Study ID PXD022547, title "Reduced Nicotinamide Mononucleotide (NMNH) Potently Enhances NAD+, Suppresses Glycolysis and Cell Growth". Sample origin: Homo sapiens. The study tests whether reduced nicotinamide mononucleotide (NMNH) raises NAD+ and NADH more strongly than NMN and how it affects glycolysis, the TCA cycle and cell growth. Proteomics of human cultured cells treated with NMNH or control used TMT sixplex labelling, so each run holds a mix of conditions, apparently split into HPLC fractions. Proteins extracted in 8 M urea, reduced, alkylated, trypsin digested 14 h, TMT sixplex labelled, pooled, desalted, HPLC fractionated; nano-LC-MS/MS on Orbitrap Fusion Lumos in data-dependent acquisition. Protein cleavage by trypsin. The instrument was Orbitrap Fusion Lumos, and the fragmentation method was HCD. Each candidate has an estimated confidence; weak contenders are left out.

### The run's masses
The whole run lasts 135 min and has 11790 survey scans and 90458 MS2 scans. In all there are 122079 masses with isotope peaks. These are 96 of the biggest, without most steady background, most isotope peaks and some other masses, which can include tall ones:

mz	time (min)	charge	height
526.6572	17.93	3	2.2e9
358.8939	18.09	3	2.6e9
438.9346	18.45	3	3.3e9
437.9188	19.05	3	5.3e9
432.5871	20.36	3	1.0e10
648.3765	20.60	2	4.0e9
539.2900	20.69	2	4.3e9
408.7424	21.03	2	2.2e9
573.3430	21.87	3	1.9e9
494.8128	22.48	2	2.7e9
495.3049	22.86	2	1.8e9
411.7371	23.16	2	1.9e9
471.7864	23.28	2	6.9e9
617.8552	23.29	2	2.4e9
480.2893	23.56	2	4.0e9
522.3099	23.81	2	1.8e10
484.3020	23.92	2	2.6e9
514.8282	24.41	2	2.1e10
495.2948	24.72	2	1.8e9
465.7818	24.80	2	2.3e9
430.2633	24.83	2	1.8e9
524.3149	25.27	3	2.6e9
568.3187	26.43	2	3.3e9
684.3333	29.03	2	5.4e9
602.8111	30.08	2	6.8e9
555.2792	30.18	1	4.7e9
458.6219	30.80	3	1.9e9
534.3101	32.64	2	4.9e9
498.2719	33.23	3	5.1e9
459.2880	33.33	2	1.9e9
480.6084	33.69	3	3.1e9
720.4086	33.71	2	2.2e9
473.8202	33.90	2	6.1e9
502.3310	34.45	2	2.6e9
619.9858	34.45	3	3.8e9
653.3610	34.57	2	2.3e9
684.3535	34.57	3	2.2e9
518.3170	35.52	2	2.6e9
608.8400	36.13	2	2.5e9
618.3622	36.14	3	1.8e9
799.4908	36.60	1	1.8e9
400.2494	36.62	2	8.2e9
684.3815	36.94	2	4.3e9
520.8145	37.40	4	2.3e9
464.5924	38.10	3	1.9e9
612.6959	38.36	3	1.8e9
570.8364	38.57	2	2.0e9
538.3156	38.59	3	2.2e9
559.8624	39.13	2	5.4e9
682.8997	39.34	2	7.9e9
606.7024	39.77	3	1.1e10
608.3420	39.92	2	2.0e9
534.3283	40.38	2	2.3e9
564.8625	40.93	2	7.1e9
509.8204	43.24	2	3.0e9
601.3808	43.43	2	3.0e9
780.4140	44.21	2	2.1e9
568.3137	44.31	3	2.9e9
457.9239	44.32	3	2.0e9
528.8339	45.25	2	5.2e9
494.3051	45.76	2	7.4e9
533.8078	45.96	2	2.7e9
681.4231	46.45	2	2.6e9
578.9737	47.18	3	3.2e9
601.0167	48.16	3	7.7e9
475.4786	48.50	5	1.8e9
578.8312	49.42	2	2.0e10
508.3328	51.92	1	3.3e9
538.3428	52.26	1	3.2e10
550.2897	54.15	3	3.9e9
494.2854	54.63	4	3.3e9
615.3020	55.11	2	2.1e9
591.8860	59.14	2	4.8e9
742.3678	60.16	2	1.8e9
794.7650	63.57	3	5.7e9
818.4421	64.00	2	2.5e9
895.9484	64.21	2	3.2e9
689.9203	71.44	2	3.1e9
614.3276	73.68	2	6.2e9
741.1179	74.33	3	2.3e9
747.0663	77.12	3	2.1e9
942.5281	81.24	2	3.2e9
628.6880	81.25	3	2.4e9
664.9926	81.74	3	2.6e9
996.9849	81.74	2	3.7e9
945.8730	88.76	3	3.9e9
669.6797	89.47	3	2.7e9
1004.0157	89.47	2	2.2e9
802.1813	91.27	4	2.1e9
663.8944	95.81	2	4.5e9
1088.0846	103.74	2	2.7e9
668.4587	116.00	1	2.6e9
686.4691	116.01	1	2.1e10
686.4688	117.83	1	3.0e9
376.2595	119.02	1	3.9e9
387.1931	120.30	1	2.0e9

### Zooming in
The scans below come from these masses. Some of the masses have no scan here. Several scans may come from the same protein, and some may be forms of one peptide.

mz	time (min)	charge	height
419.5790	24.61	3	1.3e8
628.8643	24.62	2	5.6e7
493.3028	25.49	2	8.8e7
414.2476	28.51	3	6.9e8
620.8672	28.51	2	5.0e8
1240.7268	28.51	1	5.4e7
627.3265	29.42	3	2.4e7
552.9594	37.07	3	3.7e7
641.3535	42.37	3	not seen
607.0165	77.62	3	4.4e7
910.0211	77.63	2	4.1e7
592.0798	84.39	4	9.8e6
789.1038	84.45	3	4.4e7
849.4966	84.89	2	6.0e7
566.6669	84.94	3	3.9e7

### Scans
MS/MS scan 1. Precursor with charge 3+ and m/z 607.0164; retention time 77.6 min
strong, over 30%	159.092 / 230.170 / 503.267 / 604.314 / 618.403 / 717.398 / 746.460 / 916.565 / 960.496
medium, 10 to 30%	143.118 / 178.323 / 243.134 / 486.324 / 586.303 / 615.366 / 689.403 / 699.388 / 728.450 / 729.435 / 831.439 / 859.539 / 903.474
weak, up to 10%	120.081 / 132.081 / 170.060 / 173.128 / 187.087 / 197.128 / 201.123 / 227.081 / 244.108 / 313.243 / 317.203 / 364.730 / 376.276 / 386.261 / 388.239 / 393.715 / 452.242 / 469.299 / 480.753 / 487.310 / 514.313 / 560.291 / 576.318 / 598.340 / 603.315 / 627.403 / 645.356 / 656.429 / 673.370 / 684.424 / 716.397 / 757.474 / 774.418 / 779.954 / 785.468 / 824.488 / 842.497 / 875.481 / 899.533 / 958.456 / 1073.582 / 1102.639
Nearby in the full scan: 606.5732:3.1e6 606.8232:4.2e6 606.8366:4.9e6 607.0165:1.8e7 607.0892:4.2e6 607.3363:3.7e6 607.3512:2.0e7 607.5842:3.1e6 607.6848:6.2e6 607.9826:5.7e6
Interpretation: (tmt)-SADTLWGIQK(tmt)EL, probability 99%
Protein: L-lactate dehydrogenase A chain (LDHA, P00338)
Assignments: y3 (618.40), y4 (746.46), y5 (859.54), y6 (916.57), y7 (1102.64), y10²⁺ (716.40), b1 (317.20), b2 (388.24), b3 (503.27), b4 (604.31), b5 (717.40), b6 (903.47), b7 (960.50), b8 (1073.58), b10²⁺ (779.95), y2-H2O (243.13), y4-H2O (728.45), y4-NH3 (729.44), y4-H2O²⁺ (364.73), y6-NH3 (899.53), b4-H2O (586.30), b5-H2O (699.39), a4 (576.32), a5 (689.40), a6 (875.48), int WG (244.11), int K(tmt)E-H2O (469.30), int QK(tmt) (486.32), int K(tmt)E (487.31), int QK(tmt)E (615.37), int GIQK(tmt) (656.43), immonium W (159.09), cleaved tag (230.17)

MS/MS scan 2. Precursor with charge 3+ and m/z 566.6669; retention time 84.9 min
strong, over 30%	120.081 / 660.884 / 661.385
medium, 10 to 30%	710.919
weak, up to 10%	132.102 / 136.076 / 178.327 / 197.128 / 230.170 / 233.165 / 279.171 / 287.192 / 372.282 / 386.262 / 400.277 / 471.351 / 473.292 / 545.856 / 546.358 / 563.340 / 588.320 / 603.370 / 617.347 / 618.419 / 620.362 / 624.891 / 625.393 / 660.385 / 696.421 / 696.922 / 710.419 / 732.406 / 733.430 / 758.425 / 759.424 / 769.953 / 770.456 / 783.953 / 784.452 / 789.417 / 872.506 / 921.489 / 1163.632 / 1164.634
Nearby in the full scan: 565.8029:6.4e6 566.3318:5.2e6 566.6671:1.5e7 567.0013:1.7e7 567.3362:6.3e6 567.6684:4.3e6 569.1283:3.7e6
Interpretation: (tmt)-GLYGIK(tmt)DDVFL, probability 99%
Protein: L-lactate dehydrogenase A chain (LDHA, P00338)
Assignments: y1 (132.10), y2 (279.17), b1 (287.19), b2 (400.28), b3 (563.34), b4 (620.36), b6²⁺ (545.86), b7²⁺ (603.37), b8²⁺ (660.88), b9²⁺ (710.42), b10²⁺ (783.95), a2 (372.28), int IK(tmt) (471.35), int K(tmt)D (473.29), int K(tmt)DD (588.32), immonium F (120.08), immonium Y (136.08), cleaved tag (230.17), b6²⁺ iso1 (546.36), b8²⁺ iso1 (661.39)

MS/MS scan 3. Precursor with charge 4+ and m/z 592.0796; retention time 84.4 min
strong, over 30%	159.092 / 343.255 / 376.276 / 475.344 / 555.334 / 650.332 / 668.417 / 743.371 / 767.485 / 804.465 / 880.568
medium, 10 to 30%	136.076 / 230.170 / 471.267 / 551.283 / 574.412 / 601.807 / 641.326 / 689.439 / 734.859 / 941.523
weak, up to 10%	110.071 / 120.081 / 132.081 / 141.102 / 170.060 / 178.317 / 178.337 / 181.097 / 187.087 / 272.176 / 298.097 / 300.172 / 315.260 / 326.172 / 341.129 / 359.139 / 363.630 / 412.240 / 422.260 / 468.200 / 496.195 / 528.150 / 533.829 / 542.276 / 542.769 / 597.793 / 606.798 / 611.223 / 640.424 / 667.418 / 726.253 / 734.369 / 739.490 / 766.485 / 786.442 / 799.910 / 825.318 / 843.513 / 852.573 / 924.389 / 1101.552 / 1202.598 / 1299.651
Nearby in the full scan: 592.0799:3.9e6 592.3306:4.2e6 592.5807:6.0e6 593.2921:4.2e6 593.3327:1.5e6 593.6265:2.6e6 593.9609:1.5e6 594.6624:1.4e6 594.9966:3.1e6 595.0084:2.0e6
Interpretation: (tmt)-IPDIVLWPTC(cam)HDDVVK(tmt), probability 99%
Protein: Alkyldihydroxyacetonephosphate synthase, peroxisomal (AGPS, O00116)
Assignments: y1 (376.28), y2 (475.34), y3 (574.41), y4 (689.44), y5 (804.47), y6 (941.52), y6²⁺ (471.27), y7 (1101.55), y7²⁺ (551.28), y8 (1202.60), y8²⁺ (601.81), y9 (1299.65), y9²⁺ (650.33), y10²⁺ (743.37), y11²⁺ (799.91), b1 (343.26), b3 (555.33), b4 (668.42), b5 (767.49), b6 (880.57), y7-H2O²⁺ (542.28), y7-NH3²⁺ (542.77), y9-H2O²⁺ (641.33), y10-H2O²⁺ (734.37), y10-NH3²⁺ (734.86), a1 (315.26), a4 (640.42), a5 (739.49), a6 (852.57), int LW-CO (272.18), int C(cam)H (298.10), int LW (300.17), int PDI (326.17), int PTC(cam)-H2O (341.13), int PTC(cam) (359.14), int PTC(cam)H (496.20), int C(cam)HDD (528.15), int PTC(cam)HD (611.22), int PTC(cam)HDD (726.25), immonium H (110.07), immonium W (159.09), cleaved tag (230.17)

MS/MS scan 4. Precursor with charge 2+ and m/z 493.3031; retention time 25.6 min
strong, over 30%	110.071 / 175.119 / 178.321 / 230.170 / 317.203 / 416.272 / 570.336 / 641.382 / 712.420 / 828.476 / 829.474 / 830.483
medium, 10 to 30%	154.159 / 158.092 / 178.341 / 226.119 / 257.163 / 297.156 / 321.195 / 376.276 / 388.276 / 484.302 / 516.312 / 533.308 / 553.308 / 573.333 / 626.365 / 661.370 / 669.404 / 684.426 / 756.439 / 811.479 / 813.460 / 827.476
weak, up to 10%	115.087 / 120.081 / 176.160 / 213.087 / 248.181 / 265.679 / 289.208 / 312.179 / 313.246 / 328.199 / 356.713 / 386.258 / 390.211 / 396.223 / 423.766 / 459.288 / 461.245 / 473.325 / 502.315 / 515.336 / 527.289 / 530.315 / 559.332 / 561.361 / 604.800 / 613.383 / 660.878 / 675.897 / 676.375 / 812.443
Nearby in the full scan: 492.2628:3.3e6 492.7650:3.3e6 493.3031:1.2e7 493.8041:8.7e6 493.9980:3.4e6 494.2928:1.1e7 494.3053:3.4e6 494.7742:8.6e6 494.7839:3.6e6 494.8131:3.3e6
Interpretation: (tmt)-SVPQAVR, probability 99%
Protein: Pleckstrin homology domain-containing family A member 6 (PLEKHA6, Q9Y2H5)
Assignments: y1 (175.12), y5 (570.34), y6 (669.40), b1 (317.20), b2 (416.27), b4 (641.38), b5 (712.42), y1-NH3 (158.09), y2-NH3 (257.16), y3-NH3 (328.20), y5-NH3 (553.31), a1 (289.21), a2 (388.28), a4 (613.38), a5 (684.43), p-H2O²⁺ (484.30), int PQA (297.16), int VPQA (396.22), cleaved tag (230.17)

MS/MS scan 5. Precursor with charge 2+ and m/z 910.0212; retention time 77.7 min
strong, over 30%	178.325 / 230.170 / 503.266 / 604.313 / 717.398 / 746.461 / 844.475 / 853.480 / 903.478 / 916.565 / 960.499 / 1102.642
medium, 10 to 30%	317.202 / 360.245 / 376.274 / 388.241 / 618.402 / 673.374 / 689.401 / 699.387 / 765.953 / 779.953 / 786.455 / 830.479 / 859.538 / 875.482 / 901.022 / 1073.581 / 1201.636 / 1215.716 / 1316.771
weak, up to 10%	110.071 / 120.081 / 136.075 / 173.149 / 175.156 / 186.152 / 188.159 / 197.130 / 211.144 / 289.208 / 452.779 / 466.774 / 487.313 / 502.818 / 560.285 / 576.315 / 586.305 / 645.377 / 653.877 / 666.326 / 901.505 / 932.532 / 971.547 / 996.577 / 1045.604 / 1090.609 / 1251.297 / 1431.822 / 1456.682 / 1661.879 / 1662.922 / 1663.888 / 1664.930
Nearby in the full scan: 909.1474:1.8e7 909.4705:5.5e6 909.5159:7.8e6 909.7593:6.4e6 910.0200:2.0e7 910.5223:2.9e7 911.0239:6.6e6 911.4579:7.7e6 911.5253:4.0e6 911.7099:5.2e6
Same neutral mass as scan 1, at another charge and at about the same time. Recurring here: that scan's b7, b8, b10²⁺, y3, y4, y5, y6 and y7.
Interpretation: (tmt)-SADTLWGIQK(tmt)EL, probability 99%
Protein: L-lactate dehydrogenase A chain (LDHA, P00338)
Assignments: y3 (618.40), y4 (746.46), y5 (859.54), y6 (916.57), y7 (1102.64), y9 (1316.77), b1 (317.20), b2 (388.24), b3 (503.27), b4 (604.31), b5 (717.40), b6 (903.48), b7 (960.50), b8 (1073.58), b9 (1201.64), b10²⁺ (779.95), b11²⁺ (844.48), b4-H2O (586.31), b5-H2O (699.39), a1 (289.21), a2 (360.25), a4 (576.32), a5 (689.40), a6 (875.48), p-H2O²⁺ (901.02), p-NH3²⁺ (901.51), cleaved tag (230.17)

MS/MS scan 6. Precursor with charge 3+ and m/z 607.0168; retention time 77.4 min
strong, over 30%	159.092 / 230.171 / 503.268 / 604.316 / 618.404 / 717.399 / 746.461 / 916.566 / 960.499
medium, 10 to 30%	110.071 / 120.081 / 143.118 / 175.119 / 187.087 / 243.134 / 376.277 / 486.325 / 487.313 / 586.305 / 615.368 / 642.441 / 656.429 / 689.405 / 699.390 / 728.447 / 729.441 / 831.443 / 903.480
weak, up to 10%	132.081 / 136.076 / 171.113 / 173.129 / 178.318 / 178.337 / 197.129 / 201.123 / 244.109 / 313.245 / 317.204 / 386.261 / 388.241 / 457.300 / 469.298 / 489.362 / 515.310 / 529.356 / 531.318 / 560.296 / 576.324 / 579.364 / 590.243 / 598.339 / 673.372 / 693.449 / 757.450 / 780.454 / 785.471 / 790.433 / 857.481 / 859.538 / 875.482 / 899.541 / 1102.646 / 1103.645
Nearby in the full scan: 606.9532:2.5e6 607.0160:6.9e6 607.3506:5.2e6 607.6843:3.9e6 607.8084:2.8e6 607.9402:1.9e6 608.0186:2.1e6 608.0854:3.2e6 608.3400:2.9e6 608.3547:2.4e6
The same neutral mass as scan 5, at another charge and at about the same time. The peaks in common include that scan's b4, b5, b6, b7, y3, y4, y6 and y7.
Interpretation: (tmt)-SADTLWGIQK(tmt)EL, probability 99%
Protein: L-lactate dehydrogenase A chain (LDHA, P00338)
Assignments: y3 (618.40), y4 (746.46), y6 (916.57), y7 (1102.65), b1 (317.20), b2 (388.24), b3 (503.27), b4 (604.32), b5 (717.40), b6 (903.48), b7 (960.50), y2-H2O (243.13), y4-H2O (728.45), y4-NH3 (729.44), y6-NH3 (899.54), b4-H2O (586.31), b5-H2O (699.39), a4 (576.32), a5 (689.41), a6 (875.48), int GI-CO (143.12), int GI (171.11), int WG (244.11), int QK(tmt) (486.33), int QK(tmt)E (615.37), int GIQK(tmt) (656.43), immonium W (159.09), cleaved tag (230.17), y7 iso1 (1103.65)

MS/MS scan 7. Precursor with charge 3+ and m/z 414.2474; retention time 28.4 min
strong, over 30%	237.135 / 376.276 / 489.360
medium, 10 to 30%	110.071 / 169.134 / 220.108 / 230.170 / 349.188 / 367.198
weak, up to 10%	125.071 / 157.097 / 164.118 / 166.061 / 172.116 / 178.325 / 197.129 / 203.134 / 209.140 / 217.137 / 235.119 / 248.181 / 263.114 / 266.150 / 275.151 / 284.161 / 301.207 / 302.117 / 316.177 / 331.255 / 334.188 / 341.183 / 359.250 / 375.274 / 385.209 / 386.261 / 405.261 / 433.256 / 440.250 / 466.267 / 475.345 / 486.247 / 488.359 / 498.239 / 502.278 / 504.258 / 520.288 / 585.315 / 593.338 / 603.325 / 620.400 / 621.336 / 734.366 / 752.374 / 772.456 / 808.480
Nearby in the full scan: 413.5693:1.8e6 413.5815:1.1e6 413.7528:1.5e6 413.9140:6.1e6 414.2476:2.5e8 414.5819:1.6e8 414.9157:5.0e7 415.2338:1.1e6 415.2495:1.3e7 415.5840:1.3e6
Interpretation: VHPVSTMIK(tmt), probability 99%
Protein: L-lactate dehydrogenase A chain (LDHA, P00338)
Assignments: y1 (376.28), y2 (489.36), y3 (620.40), y5 (808.48), b2 (237.14), b3 (334.19), b4 (433.26), b5 (520.29), b6 (621.34), b7 (752.37), y1-NH3 (359.25), b3-H2O (316.18), b5-H2O (502.28), b6-H2O (603.33), b7-H2O (734.37), a2 (209.14), a4 (405.26), a6 (593.34), int PV-CO (169.13), int PV (197.13), int HP (235.12), int PVS-H2O (266.15), int PVS (284.16), int PVST (385.21), immonium H (110.07), cleaved tag (230.17)

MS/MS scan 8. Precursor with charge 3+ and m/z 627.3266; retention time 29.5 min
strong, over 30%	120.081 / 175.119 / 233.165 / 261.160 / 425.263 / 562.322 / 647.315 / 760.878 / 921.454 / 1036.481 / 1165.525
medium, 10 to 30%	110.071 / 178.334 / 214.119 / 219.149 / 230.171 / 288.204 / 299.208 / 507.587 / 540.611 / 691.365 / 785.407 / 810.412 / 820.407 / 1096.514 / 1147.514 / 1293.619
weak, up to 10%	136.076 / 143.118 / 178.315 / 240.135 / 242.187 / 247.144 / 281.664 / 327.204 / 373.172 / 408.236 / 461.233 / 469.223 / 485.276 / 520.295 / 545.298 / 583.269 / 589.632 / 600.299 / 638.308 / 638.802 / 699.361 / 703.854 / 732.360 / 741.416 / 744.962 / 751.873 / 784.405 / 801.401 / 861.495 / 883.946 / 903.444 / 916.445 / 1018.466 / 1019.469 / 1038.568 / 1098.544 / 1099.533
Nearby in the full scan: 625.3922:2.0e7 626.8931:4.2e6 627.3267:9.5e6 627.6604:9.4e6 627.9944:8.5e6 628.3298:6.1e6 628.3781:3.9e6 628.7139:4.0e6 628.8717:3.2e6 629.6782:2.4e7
Interpretation: (tmt)-GEGDGRGC(cam)EK(tmt)AER isolated at M+1, probability 35%
Protein: Pleckstrin homology domain-containing family A member 6 (PLEKHA6, Q9Y2H5), if the peptide is right
Assignments: y1 (175.12), y5 (861.50), y10²⁺ (703.85), y11²⁺ (732.36), b6 (801.40), b8 (1018.47), b9 (1147.51), cleaved tag (230.17), b8 iso1 (1019.47)

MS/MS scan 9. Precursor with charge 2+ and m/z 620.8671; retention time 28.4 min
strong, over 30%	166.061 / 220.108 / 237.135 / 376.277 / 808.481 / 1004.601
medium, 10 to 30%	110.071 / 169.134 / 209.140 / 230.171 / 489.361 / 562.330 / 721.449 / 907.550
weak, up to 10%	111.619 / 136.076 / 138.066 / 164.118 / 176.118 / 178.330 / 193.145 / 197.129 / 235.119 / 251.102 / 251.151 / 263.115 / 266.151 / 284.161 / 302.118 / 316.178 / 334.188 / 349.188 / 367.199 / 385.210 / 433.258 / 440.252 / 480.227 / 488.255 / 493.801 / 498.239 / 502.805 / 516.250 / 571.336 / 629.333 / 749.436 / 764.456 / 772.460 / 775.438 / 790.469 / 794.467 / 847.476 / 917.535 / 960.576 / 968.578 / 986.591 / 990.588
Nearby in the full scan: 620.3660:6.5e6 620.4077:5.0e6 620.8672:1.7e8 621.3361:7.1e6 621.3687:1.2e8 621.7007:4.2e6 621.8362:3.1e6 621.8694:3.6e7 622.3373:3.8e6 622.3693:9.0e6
The same neutral mass as scan 7, in a different charge state and at about the same time. The peaks in common include that scan's b2, b3, b4, y1, y2 and y5.
Interpretation: VHPVSTMIK(tmt), probability 99%
Protein: L-lactate dehydrogenase A chain (LDHA, P00338)
Assignments: y1 (376.28), y2 (489.36), y4 (721.45), y5 (808.48), y6 (907.55), y7 (1004.60), y7²⁺ (502.81), y8²⁺ (571.34), b2 (237.14), b3 (334.19), b4 (433.26), y5-H2O (790.47), y7-H2O (986.59), y7-H2O²⁺ (493.80), y8-H2O²⁺ (562.33), b3-H2O (316.18), a2 (209.14), int PV-CO (169.13), int PV (197.13), int HP (235.12), int PVS-H2O (266.15), int PVS (284.16), int PVST (385.21), int PVSTM (516.25), int PVSTMI (629.33), immonium H (110.07), cleaved tag (230.17)

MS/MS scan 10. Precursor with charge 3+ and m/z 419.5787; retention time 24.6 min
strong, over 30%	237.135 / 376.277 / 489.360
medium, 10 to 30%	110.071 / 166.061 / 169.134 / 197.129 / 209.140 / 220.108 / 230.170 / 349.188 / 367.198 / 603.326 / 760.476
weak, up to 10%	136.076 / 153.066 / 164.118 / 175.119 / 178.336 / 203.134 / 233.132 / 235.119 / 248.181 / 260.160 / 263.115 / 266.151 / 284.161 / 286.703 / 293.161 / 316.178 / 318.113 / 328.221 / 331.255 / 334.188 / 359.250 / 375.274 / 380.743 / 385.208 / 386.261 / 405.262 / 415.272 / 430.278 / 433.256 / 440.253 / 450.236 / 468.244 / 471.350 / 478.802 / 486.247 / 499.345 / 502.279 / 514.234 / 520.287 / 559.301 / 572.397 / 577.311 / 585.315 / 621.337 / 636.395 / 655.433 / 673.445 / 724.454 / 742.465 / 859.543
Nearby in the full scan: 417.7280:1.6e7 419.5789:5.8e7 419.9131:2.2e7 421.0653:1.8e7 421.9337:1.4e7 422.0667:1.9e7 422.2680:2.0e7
Compared with scan 7, the neutral mass is about 15.99 Da heavier. Shared peaks include scan 7's b2, b3, b4, b5, b6, y1 and y2. Moved by the same mass: scan 7's y3 to 636.40.
Interpretation: VHPVSTM(ox)IK(tmt), probability 99%
Protein: L-lactate dehydrogenase A chain (LDHA, P00338)
Assignments: y1 (376.28), y2 (489.36), y3 (636.40), b2 (237.14), b3 (334.19), b4 (433.26), b5 (520.29), b6 (621.34), y1-NH3 (359.25), y2-H2O (471.35), y3-CH4SO (572.40), y4-CH4SO (673.45), y5-CH4SO (760.48), y6-CH4SO (859.54), b3-H2O (316.18), b5-H2O (502.28), b6-H2O (603.33), a2 (209.14), a4 (405.26), int PV-CO (169.13), int PV (197.13), int HP (235.12), int PVS-H2O (266.15), int PVS (284.16), int PVST (385.21), immonium H (110.07), cleaved tag (230.17)

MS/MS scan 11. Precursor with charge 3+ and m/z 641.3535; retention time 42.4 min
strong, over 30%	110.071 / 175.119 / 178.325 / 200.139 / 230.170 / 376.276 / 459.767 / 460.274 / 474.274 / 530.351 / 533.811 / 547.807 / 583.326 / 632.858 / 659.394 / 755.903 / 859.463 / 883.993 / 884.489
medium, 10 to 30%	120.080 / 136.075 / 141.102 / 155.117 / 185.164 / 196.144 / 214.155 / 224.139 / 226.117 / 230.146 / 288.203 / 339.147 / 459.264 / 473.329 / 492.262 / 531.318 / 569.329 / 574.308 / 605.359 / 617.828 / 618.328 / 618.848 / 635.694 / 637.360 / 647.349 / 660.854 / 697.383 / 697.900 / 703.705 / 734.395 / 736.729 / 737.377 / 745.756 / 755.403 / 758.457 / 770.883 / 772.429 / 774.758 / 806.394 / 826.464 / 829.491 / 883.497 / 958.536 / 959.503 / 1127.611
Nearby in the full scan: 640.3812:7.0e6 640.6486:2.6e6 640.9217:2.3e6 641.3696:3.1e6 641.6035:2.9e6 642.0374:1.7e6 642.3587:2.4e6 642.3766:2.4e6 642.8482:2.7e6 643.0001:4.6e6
Interpretation: unknown

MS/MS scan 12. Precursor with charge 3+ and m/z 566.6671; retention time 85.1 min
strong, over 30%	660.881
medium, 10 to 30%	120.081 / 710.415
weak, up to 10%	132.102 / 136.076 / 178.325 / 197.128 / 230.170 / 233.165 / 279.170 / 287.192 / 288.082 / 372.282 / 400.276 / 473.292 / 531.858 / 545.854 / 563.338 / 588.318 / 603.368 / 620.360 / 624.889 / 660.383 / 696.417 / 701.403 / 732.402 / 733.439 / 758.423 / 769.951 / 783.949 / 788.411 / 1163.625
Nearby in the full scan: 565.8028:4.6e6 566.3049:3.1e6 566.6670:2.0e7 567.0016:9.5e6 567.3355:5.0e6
Same precursor as scan 2 and at about the same time. Recurring here: that scan's b4, b6²⁺, b7²⁺, b8²⁺, b9²⁺, b10²⁺, y1 and y2.
Interpretation: (tmt)-GLYGIK(tmt)DDVFL, probability 99%
Protein: L-lactate dehydrogenase A chain (LDHA, P00338)
Assignments: y1 (132.10), y2 (279.17), b1 (287.19), b2 (400.28), b3 (563.34), b4 (620.36), b5 (733.44), b6²⁺ (545.85), b7²⁺ (603.37), b8²⁺ (660.88), b9²⁺ (710.42), b10²⁺ (783.95), a2 (372.28), int K(tmt)D (473.29), int K(tmt)DD (588.32), int IK(tmt)DD (701.40), immonium F (120.08), immonium Y (136.08), cleaved tag (230.17)

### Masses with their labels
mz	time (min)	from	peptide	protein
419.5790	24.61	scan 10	VHPVSTM(ox)IK(tmt)	LDHA
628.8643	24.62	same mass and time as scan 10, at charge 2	VHPVSTM(ox)IK(tmt)	LDHA
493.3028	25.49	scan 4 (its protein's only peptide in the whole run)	(tmt)-SVPQAVR	PLEKHA6 (rests on one peptide)
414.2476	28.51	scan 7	VHPVSTMIK(tmt)	LDHA
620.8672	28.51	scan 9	VHPVSTMIK(tmt)	LDHA
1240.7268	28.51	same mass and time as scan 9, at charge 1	VHPVSTMIK(tmt)	LDHA
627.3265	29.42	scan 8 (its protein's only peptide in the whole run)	(tmt)-GEGDGRGC(cam)EK(tmt)AER isolated at M+1 (only a guess)	PLEKHA6, if the peptide is right (rests on one peptide)
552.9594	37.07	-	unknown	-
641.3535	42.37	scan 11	unknown	-
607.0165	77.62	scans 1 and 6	(tmt)-SADTLWGIQK(tmt)EL	LDHA
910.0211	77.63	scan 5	(tmt)-SADTLWGIQK(tmt)EL	LDHA
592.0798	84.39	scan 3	(tmt)-IPDIVLWPTC(cam)HDDVVK(tmt)	AGPS
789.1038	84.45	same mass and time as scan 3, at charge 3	(tmt)-IPDIVLWPTC(cam)HDDVVK(tmt)	AGPS
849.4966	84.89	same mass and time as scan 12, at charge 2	(tmt)-GLYGIK(tmt)DDVFL	LDHA
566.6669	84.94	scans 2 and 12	(tmt)-GLYGIK(tmt)DDVFL	LDHA

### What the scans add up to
- Scans 1, 2, 5, 6, 7, 9, 10 and 12: 3 peptides of L-lactate dehydrogenase A chain (LDHA, P00338). These scans cover residues 270-289 and 319-330 of its 332 residues.